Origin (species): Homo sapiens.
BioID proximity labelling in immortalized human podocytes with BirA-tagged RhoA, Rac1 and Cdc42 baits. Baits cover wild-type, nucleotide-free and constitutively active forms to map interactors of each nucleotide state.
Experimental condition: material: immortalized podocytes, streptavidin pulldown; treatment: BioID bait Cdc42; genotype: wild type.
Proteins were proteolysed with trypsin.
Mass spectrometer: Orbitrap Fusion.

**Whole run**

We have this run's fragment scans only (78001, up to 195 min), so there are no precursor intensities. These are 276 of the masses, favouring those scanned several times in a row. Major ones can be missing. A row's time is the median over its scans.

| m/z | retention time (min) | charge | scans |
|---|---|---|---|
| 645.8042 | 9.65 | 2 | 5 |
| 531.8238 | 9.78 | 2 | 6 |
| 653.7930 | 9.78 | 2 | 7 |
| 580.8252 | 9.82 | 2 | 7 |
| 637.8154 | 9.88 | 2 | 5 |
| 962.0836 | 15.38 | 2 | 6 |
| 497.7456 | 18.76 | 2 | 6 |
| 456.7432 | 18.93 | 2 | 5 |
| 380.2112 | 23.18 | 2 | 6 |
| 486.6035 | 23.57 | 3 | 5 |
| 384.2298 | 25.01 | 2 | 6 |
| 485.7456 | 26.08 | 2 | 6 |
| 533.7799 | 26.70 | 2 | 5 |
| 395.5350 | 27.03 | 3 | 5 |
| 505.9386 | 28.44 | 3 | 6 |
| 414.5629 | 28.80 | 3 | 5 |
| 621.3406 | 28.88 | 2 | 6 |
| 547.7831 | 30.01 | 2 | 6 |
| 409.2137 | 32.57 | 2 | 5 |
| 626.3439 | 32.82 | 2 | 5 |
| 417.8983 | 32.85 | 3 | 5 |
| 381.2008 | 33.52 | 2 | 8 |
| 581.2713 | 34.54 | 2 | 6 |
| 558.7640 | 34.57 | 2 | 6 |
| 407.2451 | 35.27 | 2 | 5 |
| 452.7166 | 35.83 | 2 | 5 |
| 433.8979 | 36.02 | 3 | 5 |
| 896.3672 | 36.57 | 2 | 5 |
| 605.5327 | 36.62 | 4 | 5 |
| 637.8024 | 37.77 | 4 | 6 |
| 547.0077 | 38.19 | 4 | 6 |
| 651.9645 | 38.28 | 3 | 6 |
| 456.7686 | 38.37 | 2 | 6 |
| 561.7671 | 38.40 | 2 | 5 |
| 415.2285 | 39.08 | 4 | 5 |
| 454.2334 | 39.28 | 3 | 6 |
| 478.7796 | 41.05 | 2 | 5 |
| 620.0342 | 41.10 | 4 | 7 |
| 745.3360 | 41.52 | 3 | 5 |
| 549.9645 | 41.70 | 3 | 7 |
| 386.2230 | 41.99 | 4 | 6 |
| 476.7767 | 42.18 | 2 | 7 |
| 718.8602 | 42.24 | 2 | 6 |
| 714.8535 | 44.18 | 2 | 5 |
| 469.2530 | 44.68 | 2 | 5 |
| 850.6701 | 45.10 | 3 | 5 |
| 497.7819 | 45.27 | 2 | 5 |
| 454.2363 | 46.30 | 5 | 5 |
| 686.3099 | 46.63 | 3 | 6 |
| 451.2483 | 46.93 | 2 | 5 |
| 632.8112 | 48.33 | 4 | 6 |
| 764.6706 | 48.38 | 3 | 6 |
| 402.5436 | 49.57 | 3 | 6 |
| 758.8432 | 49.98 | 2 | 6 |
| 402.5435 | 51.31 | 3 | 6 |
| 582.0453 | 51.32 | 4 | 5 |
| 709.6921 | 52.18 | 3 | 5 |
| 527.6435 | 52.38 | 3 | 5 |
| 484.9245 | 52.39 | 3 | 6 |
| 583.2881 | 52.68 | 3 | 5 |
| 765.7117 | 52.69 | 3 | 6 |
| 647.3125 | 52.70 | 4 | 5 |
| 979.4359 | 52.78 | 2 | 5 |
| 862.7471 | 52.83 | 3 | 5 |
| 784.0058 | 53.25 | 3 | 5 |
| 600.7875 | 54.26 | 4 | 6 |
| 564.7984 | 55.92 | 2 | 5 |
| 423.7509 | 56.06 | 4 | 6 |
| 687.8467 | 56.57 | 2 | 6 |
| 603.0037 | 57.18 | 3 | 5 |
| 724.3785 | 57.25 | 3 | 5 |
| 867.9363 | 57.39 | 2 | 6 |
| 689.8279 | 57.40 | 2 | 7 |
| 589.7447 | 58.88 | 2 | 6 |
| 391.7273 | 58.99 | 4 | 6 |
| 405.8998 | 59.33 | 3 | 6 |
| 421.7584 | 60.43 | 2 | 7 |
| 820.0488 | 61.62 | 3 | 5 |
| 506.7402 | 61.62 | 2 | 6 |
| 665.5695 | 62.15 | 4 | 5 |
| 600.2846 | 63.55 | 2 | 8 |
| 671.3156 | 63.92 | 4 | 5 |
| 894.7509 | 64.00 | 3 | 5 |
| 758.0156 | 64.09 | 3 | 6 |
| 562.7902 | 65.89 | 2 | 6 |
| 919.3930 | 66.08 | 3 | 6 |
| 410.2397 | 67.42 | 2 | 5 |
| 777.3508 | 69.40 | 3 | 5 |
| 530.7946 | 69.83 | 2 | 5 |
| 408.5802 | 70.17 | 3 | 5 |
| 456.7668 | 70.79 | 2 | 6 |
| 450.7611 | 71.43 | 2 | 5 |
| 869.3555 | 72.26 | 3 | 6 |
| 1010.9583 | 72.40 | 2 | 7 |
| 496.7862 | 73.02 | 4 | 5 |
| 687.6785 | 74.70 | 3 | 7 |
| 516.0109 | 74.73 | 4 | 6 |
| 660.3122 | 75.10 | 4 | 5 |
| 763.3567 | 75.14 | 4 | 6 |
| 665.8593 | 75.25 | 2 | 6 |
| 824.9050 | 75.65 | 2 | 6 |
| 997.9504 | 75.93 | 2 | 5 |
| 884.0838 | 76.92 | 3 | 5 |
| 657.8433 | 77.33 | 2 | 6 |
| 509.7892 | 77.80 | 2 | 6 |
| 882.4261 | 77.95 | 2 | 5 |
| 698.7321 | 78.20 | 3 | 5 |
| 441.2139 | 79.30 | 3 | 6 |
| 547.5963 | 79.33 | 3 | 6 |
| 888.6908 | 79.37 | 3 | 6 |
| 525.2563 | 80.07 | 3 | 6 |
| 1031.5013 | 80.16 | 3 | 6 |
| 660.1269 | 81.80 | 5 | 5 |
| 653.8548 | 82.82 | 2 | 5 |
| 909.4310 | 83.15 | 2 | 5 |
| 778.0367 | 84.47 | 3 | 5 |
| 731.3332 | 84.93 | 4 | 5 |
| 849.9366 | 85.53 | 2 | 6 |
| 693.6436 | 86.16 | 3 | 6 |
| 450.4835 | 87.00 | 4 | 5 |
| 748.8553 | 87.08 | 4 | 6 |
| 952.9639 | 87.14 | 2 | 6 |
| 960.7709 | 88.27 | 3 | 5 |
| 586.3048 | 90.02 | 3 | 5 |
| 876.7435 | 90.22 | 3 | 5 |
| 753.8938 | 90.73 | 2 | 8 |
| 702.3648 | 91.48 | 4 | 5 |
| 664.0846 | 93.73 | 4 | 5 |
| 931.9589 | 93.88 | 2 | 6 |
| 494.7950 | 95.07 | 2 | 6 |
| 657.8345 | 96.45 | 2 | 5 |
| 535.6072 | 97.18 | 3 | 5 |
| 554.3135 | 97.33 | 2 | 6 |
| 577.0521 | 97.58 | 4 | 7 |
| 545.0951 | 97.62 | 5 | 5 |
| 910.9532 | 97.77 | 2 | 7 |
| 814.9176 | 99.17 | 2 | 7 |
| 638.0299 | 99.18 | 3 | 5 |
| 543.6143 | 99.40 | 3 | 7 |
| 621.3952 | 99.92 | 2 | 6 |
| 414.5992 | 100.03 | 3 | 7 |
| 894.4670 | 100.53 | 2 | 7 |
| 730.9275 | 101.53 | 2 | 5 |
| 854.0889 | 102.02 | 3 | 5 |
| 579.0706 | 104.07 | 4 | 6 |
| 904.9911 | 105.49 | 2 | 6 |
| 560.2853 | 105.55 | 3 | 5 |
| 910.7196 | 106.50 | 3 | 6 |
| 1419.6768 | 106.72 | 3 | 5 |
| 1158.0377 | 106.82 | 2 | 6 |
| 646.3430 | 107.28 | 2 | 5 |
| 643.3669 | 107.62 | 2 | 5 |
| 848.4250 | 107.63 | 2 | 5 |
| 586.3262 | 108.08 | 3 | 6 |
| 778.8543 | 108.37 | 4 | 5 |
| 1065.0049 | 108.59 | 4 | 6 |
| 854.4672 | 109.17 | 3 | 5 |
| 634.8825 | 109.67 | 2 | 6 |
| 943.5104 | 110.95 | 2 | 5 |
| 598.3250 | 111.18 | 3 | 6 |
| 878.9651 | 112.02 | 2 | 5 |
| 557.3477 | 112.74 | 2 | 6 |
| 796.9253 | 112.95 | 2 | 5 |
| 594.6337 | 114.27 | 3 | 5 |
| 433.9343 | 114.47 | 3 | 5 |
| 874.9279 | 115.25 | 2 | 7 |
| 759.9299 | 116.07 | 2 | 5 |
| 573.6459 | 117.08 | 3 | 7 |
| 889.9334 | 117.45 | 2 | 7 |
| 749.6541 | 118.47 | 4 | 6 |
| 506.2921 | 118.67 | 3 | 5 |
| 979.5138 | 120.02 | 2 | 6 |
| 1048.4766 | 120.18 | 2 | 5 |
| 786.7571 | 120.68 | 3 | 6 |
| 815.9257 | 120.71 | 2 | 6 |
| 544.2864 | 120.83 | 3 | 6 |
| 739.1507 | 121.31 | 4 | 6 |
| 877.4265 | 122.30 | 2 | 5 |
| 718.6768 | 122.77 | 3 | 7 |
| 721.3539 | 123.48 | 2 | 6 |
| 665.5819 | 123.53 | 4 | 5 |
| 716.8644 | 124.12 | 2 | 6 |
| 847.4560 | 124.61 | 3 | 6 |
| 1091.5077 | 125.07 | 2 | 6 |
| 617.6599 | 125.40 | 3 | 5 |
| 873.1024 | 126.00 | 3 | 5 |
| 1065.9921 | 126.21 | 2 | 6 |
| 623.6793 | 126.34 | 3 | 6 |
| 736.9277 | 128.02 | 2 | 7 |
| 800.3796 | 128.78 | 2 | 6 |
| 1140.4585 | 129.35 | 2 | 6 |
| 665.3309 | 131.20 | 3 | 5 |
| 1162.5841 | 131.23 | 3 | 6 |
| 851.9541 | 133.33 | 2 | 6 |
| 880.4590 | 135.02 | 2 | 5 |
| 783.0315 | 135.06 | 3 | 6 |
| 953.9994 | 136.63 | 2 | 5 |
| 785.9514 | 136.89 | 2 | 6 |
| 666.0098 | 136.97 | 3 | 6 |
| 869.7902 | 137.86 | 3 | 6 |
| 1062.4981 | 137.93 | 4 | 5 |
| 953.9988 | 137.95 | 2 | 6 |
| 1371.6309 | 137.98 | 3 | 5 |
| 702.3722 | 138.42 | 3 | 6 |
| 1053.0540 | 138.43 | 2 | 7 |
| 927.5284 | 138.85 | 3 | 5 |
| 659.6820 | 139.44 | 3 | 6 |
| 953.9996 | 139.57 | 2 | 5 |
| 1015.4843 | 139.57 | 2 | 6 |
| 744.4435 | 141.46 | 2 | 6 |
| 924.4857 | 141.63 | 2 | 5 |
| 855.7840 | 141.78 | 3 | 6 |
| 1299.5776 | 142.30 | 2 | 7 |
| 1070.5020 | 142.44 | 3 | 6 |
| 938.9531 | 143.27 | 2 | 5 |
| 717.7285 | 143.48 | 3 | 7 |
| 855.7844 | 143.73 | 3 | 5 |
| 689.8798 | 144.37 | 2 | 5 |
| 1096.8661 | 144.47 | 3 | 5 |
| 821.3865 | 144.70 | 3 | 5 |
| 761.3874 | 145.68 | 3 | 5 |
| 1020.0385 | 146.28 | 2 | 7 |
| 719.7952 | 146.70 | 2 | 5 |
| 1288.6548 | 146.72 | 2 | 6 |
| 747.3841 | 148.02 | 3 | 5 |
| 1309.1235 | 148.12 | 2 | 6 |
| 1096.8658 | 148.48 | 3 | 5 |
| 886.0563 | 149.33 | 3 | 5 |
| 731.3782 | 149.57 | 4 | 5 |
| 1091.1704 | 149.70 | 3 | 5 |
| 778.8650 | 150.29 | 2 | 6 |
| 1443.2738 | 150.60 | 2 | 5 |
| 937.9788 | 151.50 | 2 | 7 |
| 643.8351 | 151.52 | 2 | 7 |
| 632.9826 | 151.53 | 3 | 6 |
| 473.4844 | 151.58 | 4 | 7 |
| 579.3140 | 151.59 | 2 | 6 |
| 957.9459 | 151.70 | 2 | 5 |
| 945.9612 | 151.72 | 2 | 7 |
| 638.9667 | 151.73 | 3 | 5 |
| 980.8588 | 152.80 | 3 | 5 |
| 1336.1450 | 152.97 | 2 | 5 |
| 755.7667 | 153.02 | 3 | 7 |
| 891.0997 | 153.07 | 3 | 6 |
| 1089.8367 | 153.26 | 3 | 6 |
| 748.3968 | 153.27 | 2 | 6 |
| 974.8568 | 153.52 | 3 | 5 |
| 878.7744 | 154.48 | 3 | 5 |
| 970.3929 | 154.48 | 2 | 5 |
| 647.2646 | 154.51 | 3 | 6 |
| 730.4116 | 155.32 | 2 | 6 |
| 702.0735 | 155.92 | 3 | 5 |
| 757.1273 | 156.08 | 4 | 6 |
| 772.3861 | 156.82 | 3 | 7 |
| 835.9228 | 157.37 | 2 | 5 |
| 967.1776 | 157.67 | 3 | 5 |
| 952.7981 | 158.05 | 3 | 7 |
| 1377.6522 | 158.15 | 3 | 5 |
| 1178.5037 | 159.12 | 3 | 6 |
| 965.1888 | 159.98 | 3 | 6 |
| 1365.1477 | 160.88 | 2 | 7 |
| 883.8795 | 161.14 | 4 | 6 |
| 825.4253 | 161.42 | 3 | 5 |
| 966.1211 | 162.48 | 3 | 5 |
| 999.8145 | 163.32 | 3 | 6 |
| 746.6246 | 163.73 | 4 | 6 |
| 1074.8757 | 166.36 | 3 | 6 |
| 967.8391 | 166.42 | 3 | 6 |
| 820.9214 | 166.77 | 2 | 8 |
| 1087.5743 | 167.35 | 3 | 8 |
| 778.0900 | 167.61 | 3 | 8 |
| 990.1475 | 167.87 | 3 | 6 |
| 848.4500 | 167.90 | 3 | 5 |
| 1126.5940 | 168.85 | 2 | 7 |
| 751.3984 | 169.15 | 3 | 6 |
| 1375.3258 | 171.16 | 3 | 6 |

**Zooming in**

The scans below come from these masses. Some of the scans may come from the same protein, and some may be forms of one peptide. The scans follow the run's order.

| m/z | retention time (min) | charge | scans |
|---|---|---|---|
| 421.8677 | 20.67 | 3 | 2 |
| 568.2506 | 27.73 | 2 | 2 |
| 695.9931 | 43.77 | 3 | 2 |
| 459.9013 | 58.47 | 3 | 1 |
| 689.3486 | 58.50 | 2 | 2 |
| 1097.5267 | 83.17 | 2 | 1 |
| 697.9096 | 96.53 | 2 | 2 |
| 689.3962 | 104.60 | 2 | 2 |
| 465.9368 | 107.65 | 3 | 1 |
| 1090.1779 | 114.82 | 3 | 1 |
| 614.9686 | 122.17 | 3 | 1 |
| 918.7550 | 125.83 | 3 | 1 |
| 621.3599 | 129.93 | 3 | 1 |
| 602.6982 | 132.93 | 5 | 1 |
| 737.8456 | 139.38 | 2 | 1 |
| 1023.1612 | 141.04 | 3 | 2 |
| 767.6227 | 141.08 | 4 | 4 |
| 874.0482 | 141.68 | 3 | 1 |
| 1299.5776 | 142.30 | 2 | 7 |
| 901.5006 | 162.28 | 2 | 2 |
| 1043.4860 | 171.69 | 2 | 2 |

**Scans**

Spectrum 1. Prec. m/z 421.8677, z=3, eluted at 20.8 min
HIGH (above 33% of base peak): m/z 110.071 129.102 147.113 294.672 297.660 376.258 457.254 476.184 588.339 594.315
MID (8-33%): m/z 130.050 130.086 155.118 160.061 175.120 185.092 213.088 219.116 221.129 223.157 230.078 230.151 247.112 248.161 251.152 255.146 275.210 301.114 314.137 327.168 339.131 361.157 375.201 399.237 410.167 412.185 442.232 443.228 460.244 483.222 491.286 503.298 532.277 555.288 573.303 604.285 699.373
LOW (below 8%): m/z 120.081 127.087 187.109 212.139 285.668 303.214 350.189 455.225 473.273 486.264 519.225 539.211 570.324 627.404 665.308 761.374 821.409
Assigned peaks: 129.102 -> y1-H2O; 588.339 -> y5; 476.184 -> b4; 294.672 -> y5++; 147.113 -> y1; 376.258 -> y3; 491.286 -> y4; 219.116 -> a2; 483.222 -> b5-CH4SO; 412.185 -> b4-CH4SO; 130.086 -> y1-NH3; 247.112 -> b2; 314.137 -> int PDT; 275.210 -> y2; 699.373 -> y6-H2O; 442.232 -> int PDTK; 361.157 -> b3; 301.114 -> int NDA; 285.668 -> y5-H2O++; 570.324 -> y5-H2O; 473.273 -> y4-H2O; 350.189 -> y6-H2O++
Putative peptide: M(ox)VNDAEPDTKK
Confidence in the match: 0.99
Not ruled out: none
Source protein: ATP-dependent RNA helicase DDX18 (DDX18, Q9NVP1)

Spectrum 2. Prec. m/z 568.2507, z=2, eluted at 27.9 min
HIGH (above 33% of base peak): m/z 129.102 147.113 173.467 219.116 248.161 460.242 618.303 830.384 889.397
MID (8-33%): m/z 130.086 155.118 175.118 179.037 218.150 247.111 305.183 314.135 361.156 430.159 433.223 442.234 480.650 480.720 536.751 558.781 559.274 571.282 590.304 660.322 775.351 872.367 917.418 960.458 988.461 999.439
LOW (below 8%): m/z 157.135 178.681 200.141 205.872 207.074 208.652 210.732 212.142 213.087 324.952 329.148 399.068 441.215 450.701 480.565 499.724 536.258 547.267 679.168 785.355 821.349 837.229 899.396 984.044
Compared with scan 1, the neutral mass is about 128.09 Da lighter. Shared peaks include scan 1's b2, b3 and y1. Shifted by that mass: scan 1's y3 to 248.161 (y2 here), y5 to 460.242 (y4 here).
Assigned peaks: 219.116 -> a2; 460.242 -> y4; 248.161 -> y2; 129.102 -> y1-H2O; 889.397 -> y8; 147.113 -> y1; 988.461 -> y9; 130.086 -> y1-NH3; 660.322 -> y6; 775.351 -> y7; 247.111 -> b2; 872.367 -> y8-NH3; 442.234 -> y4-H2O; 430.159 -> int NDAE; 314.135 -> int PDT; 361.156 -> b3; 213.087 -> int PD; 329.148 -> int VND
Putative peptide: M(ox)VNDAEPDTK
Confidence in the match: 0.99
Not ruled out: none
Source protein: ATP-dependent RNA helicase DDX18 (DDX18, Q9NVP1)
Probable second peptide in the scan: RFENAPDSAK, 2+, precursor 567.78. Ions: 218.150 -> y2; 305.183 -> y3; 433.223 -> b3; 547.267 -> b4; 618.303 -> b5; 830.384 -> b7; 917.418 -> b8

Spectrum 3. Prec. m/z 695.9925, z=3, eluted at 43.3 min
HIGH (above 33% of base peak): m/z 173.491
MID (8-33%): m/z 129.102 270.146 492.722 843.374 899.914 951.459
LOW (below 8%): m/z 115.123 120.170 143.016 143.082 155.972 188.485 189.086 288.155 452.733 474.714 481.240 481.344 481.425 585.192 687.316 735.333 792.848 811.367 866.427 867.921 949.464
Assigned peaks: 270.146 -> b3-H2O; 843.374 -> y16++; 129.102 -> y1-H2O; 899.914 -> y17++; 792.848 -> y15++; 811.367 -> y16-CH4SO++; 866.427 -> y8; 735.333 -> y14++; 288.155 -> b3; 867.921 -> y17-CH4SO++; 189.086 -> b2
Putative peptide: STVLTN(deam)GEAAM(ox)QSSNSESKK
Confidence in the match: 0.90
Not ruled out: none
Source protein: ATP-dependent RNA helicase DDX18 (DDX18, Q9NVP1)

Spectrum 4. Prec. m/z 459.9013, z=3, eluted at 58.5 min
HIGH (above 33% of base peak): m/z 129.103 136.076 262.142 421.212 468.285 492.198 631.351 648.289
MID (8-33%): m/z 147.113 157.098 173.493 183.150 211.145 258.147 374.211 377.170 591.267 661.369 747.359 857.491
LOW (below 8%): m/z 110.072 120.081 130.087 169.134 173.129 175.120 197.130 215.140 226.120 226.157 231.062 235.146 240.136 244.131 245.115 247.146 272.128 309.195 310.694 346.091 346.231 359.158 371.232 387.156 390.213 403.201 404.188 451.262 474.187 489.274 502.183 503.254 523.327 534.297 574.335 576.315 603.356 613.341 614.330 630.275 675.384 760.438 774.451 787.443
Assigned peaks: 648.289 -> y6; 136.076 -> Y immonium; 631.351 -> b5; 492.198 -> y4; 129.103 -> y1-H2O; 262.142 -> y2; 468.285 -> b4; 374.211 -> int PLY; 258.147 -> b2; 211.145 -> int PL; 377.170 -> y3; 747.359 -> y7; 147.113 -> y1; 591.267 -> y5; 183.150 -> int PL-CO; 157.098 -> int VG; 614.330 -> b5-NH3; 130.087 -> y1-NH3; 240.136 -> b2-H2O; 346.091 -> int DDD; 613.341 -> b5-H2O; 603.356 -> a5; 474.187 -> y4-H2O; 244.131 -> y2-H2O; 503.254 -> y9-H2O++; 451.262 -> b4-NH3; 272.128 -> int GVD; 231.062 -> int DD; 630.275 -> y6-H2O; 387.156 -> int GVDD; 359.158 -> y3-H2O; 787.443 -> b7; 245.115 -> y2-NH3
Putative peptide: KEPLYVGVDDDK
Confidence in the match: 0.99
Not ruled out: none
Source protein: ATP-dependent RNA helicase DDX18 (DDX18, Q9NVP1)

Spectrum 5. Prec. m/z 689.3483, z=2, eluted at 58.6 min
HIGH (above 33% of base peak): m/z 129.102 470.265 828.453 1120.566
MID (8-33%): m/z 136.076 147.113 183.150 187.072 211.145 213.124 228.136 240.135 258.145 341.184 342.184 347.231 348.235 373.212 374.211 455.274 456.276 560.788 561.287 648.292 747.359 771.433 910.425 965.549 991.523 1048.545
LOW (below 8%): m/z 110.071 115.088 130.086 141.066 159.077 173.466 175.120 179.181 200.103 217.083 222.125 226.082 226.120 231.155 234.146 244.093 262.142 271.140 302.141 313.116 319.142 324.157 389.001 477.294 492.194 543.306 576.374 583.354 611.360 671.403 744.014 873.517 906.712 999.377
Same neutral mass as scan 4, in a different charge state and at about the same time. Recurring here: scan 4's b2, y1, y2, y4, y6 and y7.
Assigned peaks: 129.102 -> y1-H2O; 1120.566 -> y10; 240.135 -> b2-H2O; 648.292 -> y6; 910.425 -> y8; 258.145 -> b2; 374.211 -> int PLY; 747.359 -> y7; 136.076 -> Y immonium; 147.113 -> y1; 561.287 -> y10++ 13C; 560.788 -> y10++; 262.142 -> y2; 492.194 -> y4; 130.086 -> y1-NH3
Putative peptide: KEPLYVGVDDDK
Confidence in the match: 0.99
Not ruled out: none
Source protein: ATP-dependent RNA helicase DDX18 (DDX18, Q9NVP1)
Probable second peptide in the scan: ADGSGYGSTLPPEK, 2+, precursor 689.83. Ions: 187.072 -> b2; 244.093 -> b3; 373.212 -> y3; 470.265 -> y4; 583.354 -> y5; 771.433 -> y7; 828.453 -> y8; 991.523 -> y9; 1048.545 -> y10

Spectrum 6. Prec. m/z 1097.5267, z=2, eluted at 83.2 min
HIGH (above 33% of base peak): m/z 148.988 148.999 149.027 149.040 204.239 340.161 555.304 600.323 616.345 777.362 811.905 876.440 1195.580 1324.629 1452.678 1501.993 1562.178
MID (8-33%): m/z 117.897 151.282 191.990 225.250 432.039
Assigned peaks: 616.345 -> y5; 777.362 -> y6; 811.905 -> y14++; 1195.580 -> y10; 876.440 -> y7; 340.161 -> b4-H2O; 1452.678 -> y12
Putative peptide: ANATVDGLEQGYVVC(cm)PSEKR
Confidence in the match: 0.90
Not ruled out: none
Source protein: ATP-dependent RNA helicase DDX18 (DDX18, Q9NVP1)

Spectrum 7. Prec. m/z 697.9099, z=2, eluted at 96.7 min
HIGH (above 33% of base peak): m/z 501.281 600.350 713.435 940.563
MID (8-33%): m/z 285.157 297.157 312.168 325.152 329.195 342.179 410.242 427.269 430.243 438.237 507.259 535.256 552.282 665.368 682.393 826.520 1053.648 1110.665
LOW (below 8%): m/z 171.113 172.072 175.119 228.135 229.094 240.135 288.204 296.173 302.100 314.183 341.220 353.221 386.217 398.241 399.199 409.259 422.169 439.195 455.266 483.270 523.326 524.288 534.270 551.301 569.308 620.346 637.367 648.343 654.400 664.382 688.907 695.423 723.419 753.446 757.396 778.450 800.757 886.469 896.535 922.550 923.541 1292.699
Assigned peaks: 940.563 -> y9; 713.435 -> y7; 600.350 -> y6; 501.281 -> y5; 329.195 -> y3; 826.520 -> y8; 430.243 -> y4; 552.282 -> b6-NH3; 342.179 -> b4; 427.269 -> a5; 665.368 -> b7-NH3; 325.152 -> b4-NH3; 1110.665 -> y11; 285.157 -> b3; 438.237 -> b5-NH3; 1053.648 -> y10; 312.168 -> y3-NH3; 682.393 -> b7; 569.308 -> b6; 341.220 -> int INI; 175.119 -> y1; 171.113 -> b2; 228.135 -> int IN; 172.072 -> int GN; 314.183 -> a4; 229.094 -> int GNG; 778.450 -> b8-NH3; 664.382 -> b7-H2O; 923.541 -> y9-NH3; 398.241 -> int GINI; 654.400 -> a7; 551.301 -> b6-H2O; 455.266 -> b5; 483.270 -> y5-H2O; 695.423 -> y7-H2O; 922.550 -> y9-H2O; 688.907 -> precursor-H2O++; 399.199 -> int NGIN
Putative peptide: LGNGINIIVATPGR
Confidence in the match: 0.99
Not ruled out: none
Source protein: ATP-dependent RNA helicase DDX18 (DDX18, Q9NVP1)

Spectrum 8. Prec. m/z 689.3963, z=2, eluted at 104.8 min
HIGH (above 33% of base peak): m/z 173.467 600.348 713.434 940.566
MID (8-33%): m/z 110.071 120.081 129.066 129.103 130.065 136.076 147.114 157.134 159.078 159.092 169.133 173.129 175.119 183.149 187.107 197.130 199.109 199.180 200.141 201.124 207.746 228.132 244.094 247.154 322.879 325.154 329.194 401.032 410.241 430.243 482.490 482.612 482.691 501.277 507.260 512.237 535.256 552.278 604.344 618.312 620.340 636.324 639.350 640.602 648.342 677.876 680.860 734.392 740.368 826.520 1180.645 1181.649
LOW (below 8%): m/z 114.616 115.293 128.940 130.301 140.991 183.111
Against scan 7, the neutral mass is about 17.03 Da lighter. The peaks in common include scan 7's y1, y3, y4, y5, y6, y7, y8 and y9. Moved by the same mass: that scan's b4 to 325.154, b6 to 552.278.
Assigned peaks: 713.434 -> y7; 600.348 -> y6; 940.566 -> y9; 175.119 -> y1; 329.194 -> y3; 501.277 -> y5; 535.256 -> b6-NH3; 552.278 -> b6; 826.520 -> y8; 325.154 -> b4; 430.243 -> y4; 648.342 -> b7-NH3; 604.344 -> y12++
Putative peptide: LGN(-nh3)GINIIVATPGR
Confidence in the match: 0.70
Not ruled out: none of these (0.30)
Source protein: ATP-dependent RNA helicase DDX18 (DDX18, Q9NVP1), if the peptide is right

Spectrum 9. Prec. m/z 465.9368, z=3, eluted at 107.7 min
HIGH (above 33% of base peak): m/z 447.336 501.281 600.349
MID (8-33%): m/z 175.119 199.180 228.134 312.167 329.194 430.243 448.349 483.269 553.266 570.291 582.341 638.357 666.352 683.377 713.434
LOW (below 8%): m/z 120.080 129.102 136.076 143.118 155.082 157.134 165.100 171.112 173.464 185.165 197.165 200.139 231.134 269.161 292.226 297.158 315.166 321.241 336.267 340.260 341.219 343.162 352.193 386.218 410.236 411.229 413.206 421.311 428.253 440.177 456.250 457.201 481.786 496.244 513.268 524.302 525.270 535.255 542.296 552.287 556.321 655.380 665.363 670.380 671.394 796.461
Compared with scan 7, the neutral mass is about 0.98 Da heavier. Shared peaks include scan 7's b2, y1, y3, y4, y5, y6 and y7. Shifted by that mass: that scan's b4 to 343.162, b5 to 456.250, b6 to 570.291, b7 to 683.377.
Assigned peaks: 600.349 -> y6; 501.281 -> y5; 570.291 -> b6; 683.377 -> b7; 312.167 -> y3-NH3; 329.194 -> y3; 553.266 -> b6-NH3; 430.243 -> y4; 713.434 -> y7; 175.119 -> y1; 582.341 -> y6-H2O; 666.352 -> b7-NH3; 228.134 -> int IN; 483.269 -> y5-H2O; 542.296 -> a6; 552.287 -> b6-H2O; 655.380 -> a7; 171.112 -> b2; 143.118 -> a2; 428.253 -> a5; 343.162 -> b4; 456.250 -> b5; 165.100 -> y3++; 315.166 -> a4; 341.219 -> int INI; 796.461 -> b8; 665.363 -> b7-H2O; 155.082 -> int PG; 200.139 -> int IN-CO
Putative peptide: LGN(deam)GINIIVATPGR
Confidence in the match: 0.95
Not ruled out: none
Source protein: ATP-dependent RNA helicase DDX18 (DDX18, Q9NVP1)

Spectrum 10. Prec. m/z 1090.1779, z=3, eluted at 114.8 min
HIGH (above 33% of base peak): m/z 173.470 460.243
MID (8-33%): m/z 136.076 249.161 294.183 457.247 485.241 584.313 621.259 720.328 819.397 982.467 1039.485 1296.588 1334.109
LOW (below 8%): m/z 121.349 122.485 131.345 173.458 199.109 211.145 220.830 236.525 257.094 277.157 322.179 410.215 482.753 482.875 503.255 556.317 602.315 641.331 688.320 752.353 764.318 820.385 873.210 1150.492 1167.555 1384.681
Assigned peaks: 460.243 -> y4; 621.259 -> y5; 485.241 -> b4-H2O; 136.076 -> Y immonium; 720.328 -> y6; 1039.485 -> y9; 1334.109 -> y25++; 819.397 -> y7; 982.467 -> y8; 584.313 -> b5-H2O; 249.161 -> int LY-CO; 1296.588 -> y11; 1167.555 -> y10; 277.157 -> int LY; 211.145 -> int PL; 602.315 -> b5; 503.255 -> b4; 641.331 -> b6-H2O; 322.179 -> b3-H2O; 199.109 -> a2
Putative peptide: EPLYVGVDDDKANATVDGLEQGYVVC(cm)PSEK
Confidence in the match: 0.90
Not ruled out: none
Source protein: ATP-dependent RNA helicase DDX18 (DDX18, Q9NVP1)

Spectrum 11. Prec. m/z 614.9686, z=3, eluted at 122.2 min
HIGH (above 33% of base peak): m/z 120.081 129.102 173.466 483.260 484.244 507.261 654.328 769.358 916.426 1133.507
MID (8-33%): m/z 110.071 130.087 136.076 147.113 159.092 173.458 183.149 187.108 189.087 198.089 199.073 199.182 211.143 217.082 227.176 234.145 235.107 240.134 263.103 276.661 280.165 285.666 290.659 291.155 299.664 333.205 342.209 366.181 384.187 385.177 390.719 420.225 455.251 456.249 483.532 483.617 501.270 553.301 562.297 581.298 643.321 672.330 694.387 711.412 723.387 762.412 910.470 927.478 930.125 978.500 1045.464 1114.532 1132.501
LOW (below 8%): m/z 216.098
Assigned peaks: 120.081 -> F immonium; 484.244 -> b4-NH3; 916.426 -> y7; 769.358 -> y6; 654.328 -> y5; 507.261 -> y4; 483.260 -> b4-H2O; 1133.507 -> y9 13C; 129.102 -> y1-H2O; 234.145 -> y2; 501.270 -> b4; 420.225 -> y3; 1132.501 -> y9; 183.149 -> int PL-CO; 159.092 -> W immonium; 290.659 -> b5-H2O++; 581.298 -> b5-NH3; 384.187 -> b3-H2O; 147.113 -> y1; 263.103 -> int FD; 694.387 -> b6-NH3; 1045.464 -> y8; 217.082 -> int SE; 189.087 -> int SE-CO; 211.143 -> int PL; 235.107 -> int FS; 385.177 -> y6++; 291.155 -> b5-NH3++; 130.087 -> y1-NH3; 711.412 -> b6; 299.664 -> b5++; 199.073 -> b2-NH3; 927.478 -> b8; 198.089 -> b2-H2O; 390.719 -> b7-H2O++; 216.098 -> b2
Putative peptide: QSK(cm)VPLSEFDFSWSK
Confidence in the match: 0.75
Not ruled out: none of these (0.25)
Source protein: ATP-dependent RNA helicase DDX18 (DDX18, Q9NVP1), if the peptide is right

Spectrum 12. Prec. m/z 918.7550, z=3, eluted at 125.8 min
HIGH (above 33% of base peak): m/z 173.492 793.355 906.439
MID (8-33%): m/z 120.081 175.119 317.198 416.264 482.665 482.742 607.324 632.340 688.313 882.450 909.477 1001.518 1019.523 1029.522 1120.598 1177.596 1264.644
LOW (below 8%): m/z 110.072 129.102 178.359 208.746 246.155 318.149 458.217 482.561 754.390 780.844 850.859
Assigned peaks: 793.355 -> y7; 906.439 -> y8; 882.450 -> b7; 1029.522 -> b8; 1019.523 -> y9; 607.324 -> b5; 120.081 -> F immonium; 688.313 -> b11++; 632.340 -> y6; 416.264 -> y4; 1177.596 -> y11; 317.198 -> y3; 1264.644 -> y12; 1001.518 -> y9-H2O; 175.119 -> y1; 754.390 -> b6; 246.155 -> y2
Putative peptide: RTTTFFQFC(cm)NADSGTLLC(cm)TDVAAR
Confidence in the match: 0.99
Not ruled out: none
Source protein: ATP-dependent RNA helicase DDX18 (DDX18, Q9NVP1)

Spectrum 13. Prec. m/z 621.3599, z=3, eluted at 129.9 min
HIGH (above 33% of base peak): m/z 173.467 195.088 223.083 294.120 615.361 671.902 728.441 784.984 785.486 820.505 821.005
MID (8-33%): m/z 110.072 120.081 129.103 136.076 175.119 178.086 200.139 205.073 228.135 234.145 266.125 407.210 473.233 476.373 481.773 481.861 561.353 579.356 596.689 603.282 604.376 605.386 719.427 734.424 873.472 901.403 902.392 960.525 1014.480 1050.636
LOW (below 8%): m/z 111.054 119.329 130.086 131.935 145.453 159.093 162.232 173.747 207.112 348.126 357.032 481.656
Assigned peaks: 785.486 -> y13++ 13C; 821.005 -> y14++ 13C; 784.984 -> y13++; 728.441 -> y12++; 820.505 -> y14++; 294.120 -> b3; 223.083 -> b2; 671.902 -> y11++; 615.361 -> y10++; 195.088 -> a2; 407.210 -> b4; 960.525 -> y8; 175.119 -> y1; 120.081 -> F immonium; 110.072 -> H immonium; 605.386 -> y5; 734.424 -> y6; 205.073 -> b2-H2O; 266.125 -> a3; 719.427 -> y12-H2O++
Putative peptide: (fo)-GHALLILRPEELGFLR
Confidence in the match: 0.75
Not ruled out: none of these (0.25)
Source protein: ATP-dependent RNA helicase DDX18 (DDX18, Q9NVP1), if the peptide is right

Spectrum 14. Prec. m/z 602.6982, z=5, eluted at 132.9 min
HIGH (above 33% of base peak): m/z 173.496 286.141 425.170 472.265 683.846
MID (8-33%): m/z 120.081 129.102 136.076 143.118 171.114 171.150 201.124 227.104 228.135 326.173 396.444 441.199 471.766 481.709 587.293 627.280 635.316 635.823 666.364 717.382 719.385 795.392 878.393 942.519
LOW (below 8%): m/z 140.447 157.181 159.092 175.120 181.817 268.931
Assigned peaks: 683.846 -> y11++; 425.170 -> int DPPD; 286.141 -> b3; 472.265 -> y7++ 13C; 942.519 -> y7; 471.766 -> y7++; 143.118 -> a2; 441.199 -> int PEVD; 136.076 -> Y immonium; 627.280 -> int PEVDW; 635.316 -> y10++; 326.173 -> int DIP; 171.114 -> b2; 717.382 -> y5; 227.104 -> int PE; 228.135 -> int VQ; 159.092 -> W immonium; 175.120 -> y1
Putative peptide: GLDIPEVDWIVQYDPPDDPKEYIHR
Confidence in the match: 0.90
Not ruled out: none
Source protein: ATP-dependent RNA helicase DDX18 (DDX18, Q9NVP1)

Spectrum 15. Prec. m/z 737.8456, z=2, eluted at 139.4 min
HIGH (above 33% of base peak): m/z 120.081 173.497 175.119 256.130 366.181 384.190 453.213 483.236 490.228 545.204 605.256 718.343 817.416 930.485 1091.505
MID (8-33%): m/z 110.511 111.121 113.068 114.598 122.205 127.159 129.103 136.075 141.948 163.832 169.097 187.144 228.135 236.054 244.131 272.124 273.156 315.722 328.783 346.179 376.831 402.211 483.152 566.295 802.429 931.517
Assigned peaks: 718.343 -> y6; 817.416 -> y7; 1091.505 -> y9; 605.256 -> y5; 256.130 -> b2; 175.119 -> y1; 930.485 -> y8; 490.228 -> y4; 545.204 -> b4; 384.190 -> b3; 366.181 -> b3-H2O; 228.135 -> a2
Putative peptide: (fo)-NLQC(cm)LVIDEADR
Confidence in the match: 0.85
Not ruled out: none of these (0.15)
Source protein: ATP-dependent RNA helicase DDX18 (DDX18, Q9NVP1)

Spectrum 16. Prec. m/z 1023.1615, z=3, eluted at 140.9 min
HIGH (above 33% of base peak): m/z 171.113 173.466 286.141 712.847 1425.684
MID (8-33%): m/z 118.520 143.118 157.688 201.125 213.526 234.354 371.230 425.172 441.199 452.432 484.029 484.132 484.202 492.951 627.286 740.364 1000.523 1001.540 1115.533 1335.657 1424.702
Assigned peaks: 286.141 -> b3; 712.847 -> y11++; 171.113 -> b2; 441.199 -> int PEVD; 143.118 -> a2; 1000.523 -> y7; 740.364 -> int PEVDWI
Putative peptide: GLDIPEVDWIVQYDPPDDPK(cm)EYIHR
Confidence in the match: 0.35
Not ruled out: none of these (0.65)
Source protein: ATP-dependent RNA helicase DDX18 (DDX18, Q9NVP1), if the peptide is right

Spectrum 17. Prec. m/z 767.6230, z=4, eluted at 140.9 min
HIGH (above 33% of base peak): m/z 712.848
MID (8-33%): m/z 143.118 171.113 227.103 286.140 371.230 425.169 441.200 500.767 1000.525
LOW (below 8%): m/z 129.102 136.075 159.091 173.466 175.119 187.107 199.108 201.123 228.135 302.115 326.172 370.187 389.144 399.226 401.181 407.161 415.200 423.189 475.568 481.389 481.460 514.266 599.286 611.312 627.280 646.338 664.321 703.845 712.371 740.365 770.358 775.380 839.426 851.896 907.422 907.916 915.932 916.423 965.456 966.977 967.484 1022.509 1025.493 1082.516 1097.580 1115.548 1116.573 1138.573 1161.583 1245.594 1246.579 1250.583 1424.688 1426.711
Assigned peaks: none made
Putative peptide: unknown

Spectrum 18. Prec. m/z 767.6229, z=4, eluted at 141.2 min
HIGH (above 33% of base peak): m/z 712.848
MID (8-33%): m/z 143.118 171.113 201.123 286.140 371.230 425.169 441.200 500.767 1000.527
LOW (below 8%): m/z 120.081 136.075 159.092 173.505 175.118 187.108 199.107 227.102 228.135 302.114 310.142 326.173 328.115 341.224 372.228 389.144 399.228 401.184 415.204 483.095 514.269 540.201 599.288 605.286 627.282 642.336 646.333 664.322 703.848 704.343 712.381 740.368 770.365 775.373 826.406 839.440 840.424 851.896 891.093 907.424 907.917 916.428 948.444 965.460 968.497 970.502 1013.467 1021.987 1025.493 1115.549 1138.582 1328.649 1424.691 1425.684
Assigned peaks: none made
Putative peptide: unassigned

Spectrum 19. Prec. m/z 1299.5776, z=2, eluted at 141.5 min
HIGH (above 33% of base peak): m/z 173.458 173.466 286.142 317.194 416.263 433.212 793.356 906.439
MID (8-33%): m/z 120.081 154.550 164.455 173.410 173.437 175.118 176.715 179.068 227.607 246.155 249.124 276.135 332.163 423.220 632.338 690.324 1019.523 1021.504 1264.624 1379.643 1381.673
Relative to scan 12, this peptide measures about 156.10 Da lighter. Recurring here: scan 12's y2, y3, y4, y6, y7, y8, y9 and y12.
Assigned peaks: 793.356 -> y7; 433.212 -> b4-H2O; 317.194 -> y3; 906.439 -> y8; 416.263 -> y4; 286.142 -> b3-H2O; 276.135 -> int FQ; 632.338 -> y6; 1019.523 -> y9; 1264.624 -> y12; 690.324 -> y13++; 175.118 -> y1; 249.124 -> int TF; 1379.643 -> y13; 246.155 -> y2; 120.081 -> F immonium
Putative peptide: TTTFFQFC(cm)NADSGTLLC(cm)TDVAAR
Confidence in the match: 0.90
Not ruled out: none
Source protein: ATP-dependent RNA helicase DDX18 (DDX18, Q9NVP1)

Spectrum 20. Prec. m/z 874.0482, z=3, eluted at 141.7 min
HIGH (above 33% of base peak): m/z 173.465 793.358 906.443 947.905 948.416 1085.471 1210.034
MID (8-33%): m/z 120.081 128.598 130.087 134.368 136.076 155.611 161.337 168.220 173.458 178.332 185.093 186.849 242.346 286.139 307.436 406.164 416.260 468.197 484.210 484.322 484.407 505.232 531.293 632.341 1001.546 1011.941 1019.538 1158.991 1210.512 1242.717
Assigned peaks: 793.358 -> y7; 906.443 -> y8; 1085.471 -> y19++; 947.905 -> y17++; 286.139 -> b3-H2O; 416.260 -> y4; 632.341 -> y6; 1011.941 -> y18++; 185.093 -> b2-H2O; 120.081 -> F immonium; 1019.538 -> y9; 531.293 -> y5
Putative peptide: TTTFFQFC(cm)NADSGTLLC(cm)TDVAAR with a sodium ion in place of a proton (+21.982 Da) (unlocalised)
Confidence in the match: 0.40
Not ruled out: none of these (0.60)
Source protein: ATP-dependent RNA helicase DDX18 (DDX18, Q9NVP1), if the peptide is right

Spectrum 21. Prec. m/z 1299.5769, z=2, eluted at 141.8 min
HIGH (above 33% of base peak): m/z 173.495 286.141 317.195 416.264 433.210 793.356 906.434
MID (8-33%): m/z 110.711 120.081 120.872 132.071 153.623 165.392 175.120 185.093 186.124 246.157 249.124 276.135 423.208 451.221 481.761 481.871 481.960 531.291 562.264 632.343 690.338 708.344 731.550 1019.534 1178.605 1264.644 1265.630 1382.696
The same precursor as scan 19 and at about the same time. The peaks in common include scan 19's y3, y4, y6, y7, y8, y9, y12 and y13++.
Assigned peaks: 793.356 -> y7; 286.141 -> b3-H2O; 317.195 -> y3; 433.210 -> b4-H2O; 906.434 -> y8; 416.264 -> y4; 276.135 -> int FQ; 249.124 -> int TF; 1019.534 -> y9; 423.208 -> int FFQ; 120.081 -> F immonium; 246.157 -> y2; 632.343 -> y6; 1264.644 -> y12; 175.120 -> y1; 531.291 -> y5; 185.093 -> b2-H2O; 708.344 -> b6-H2O; 451.221 -> b4; 690.338 -> y13++
Putative peptide: TTTFFQFC(cm)NADSGTLLC(cm)TDVAAR
Confidence in the match: 0.99
Not ruled out: none
Source protein: ATP-dependent RNA helicase DDX18 (DDX18, Q9NVP1)

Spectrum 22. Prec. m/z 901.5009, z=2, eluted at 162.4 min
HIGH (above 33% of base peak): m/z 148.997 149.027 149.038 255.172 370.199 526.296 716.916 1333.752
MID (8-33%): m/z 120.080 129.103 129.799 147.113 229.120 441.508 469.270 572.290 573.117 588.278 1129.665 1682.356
Assigned peaks: 370.199 -> b3; 255.172 -> b2; 1333.752 -> y11; 716.916 -> y12++; 526.296 -> b5; 1129.665 -> y9; 120.080 -> F immonium; 469.270 -> b4; 129.103 -> y1-H2O; 147.113 -> y1; 229.120 -> int LD
Putative peptide: (fo)-ILDVGFEEELKQIIK
Confidence in the match: 0.35
Not ruled out: none of these (0.65)
Source protein: ATP-dependent RNA helicase DDX18 (DDX18, Q9NVP1), if the peptide is right

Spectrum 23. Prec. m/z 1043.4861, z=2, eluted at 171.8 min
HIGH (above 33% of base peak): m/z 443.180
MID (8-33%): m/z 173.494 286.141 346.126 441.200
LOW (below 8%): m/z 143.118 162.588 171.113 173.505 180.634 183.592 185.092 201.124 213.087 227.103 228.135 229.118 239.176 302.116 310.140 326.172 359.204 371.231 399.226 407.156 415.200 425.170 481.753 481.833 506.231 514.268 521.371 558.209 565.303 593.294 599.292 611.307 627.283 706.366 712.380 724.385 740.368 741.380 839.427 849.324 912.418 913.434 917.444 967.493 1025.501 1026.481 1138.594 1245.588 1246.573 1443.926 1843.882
Assigned peaks: 443.180 -> y4; 346.126 -> y3; 286.141 -> b3; 441.200 -> int PEVD; 558.209 -> y5; 326.172 -> int DIP; 740.368 -> int PEVDWI; 213.087 -> int DP; 627.283 -> int PEVDW; 310.140 -> int DPP; 839.427 -> b8; 425.170 -> y4-H2O; 201.124 -> int LD-CO; 227.103 -> int PE; 415.200 -> int DWI; 1025.501 -> b9; 171.113 -> b2; 371.231 -> a4; 514.268 -> int VDWI; 399.226 -> b4; 302.116 -> int DW; 1138.594 -> b10; 407.156 -> int QYD; 849.324 -> y7; 185.092 -> int DP-CO; 229.118 -> int LD; 228.135 -> int VQ; 506.231 -> int VQYD; 143.118 -> a2; 724.385 -> b7
Putative peptide: GLDIPEVDWIVQYDPPDD
Confidence in the match: 0.99
Not ruled out: none
Source protein: ATP-dependent RNA helicase DDX18 (DDX18, Q9NVP1)

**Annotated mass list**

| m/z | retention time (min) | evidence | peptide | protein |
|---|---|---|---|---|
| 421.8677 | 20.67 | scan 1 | M(ox)VNDAEPDTKK | DDX18 |
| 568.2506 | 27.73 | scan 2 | M(ox)VNDAEPDTK | DDX18 |
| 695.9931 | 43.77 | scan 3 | STVLTN(deam)GEAAM(ox)QSSNSESKK | DDX18 |
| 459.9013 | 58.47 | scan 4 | KEPLYVGVDDDK | DDX18 |
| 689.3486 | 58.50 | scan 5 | KEPLYVGVDDDK | DDX18 |
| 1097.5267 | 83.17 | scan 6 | ANATVDGLEQGYVVC(cm)PSEKR | DDX18 |
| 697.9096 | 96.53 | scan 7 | LGNGINIIVATPGR | DDX18 |
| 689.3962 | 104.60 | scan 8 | LGN(-nh3)GINIIVATPGR (uncertain) | DDX18, if the peptide is right |
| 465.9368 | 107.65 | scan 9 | LGN(deam)GINIIVATPGR | DDX18 |
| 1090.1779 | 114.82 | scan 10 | EPLYVGVDDDKANATVDGLEQGYVVC(cm)PSEK | DDX18 |
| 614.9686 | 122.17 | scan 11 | QSK(cm)VPLSEFDFSWSK (uncertain) | DDX18, if the peptide is right |
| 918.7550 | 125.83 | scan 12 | RTTTFFQFC(cm)NADSGTLLC(cm)TDVAAR | DDX18 |
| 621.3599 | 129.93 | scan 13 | (fo)-GHALLILRPEELGFLR (uncertain) | DDX18, if the peptide is right |
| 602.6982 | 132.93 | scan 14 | GLDIPEVDWIVQYDPPDDPKEYIHR | DDX18 |
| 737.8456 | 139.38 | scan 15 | (fo)-NLQC(cm)LVIDEADR | DDX18 |
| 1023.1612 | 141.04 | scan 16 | GLDIPEVDWIVQYDPPDDPK(cm)EYIHR (only a guess) | DDX18, if the peptide is right |
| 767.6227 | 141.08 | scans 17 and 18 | unassigned | - |
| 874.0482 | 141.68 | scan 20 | TTTFFQFC(cm)NADSGTLLC(cm)TDVAAR and a sodium ion in place of a proton (+21.982 Da), position not fixed by the fragments (only a guess) | DDX18, if the peptide is right |
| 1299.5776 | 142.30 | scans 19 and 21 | TTTFFQFC(cm)NADSGTLLC(cm)TDVAAR | DDX18 |
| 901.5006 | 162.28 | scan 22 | (fo)-ILDVGFEEELKQIIK (only a guess) | DDX18, if the peptide is right |
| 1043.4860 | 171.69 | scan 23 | GLDIPEVDWIVQYDPPDD | DDX18 |

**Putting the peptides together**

- Scans 1, 2, 3, 4, 5, 6, 7, 9, 10, 12, 14, 15, 19, 21 and 23: 12 peptides of ATP-dependent RNA helicase DDX18 (DDX18, Q9NVP1). These scans cover residues 90-109, 117-127, 298-311, 326-337, 381-412 and 464-512 of its 670 residues. Scans 8, 11, 13, 16, 20 and 22 may belong here too.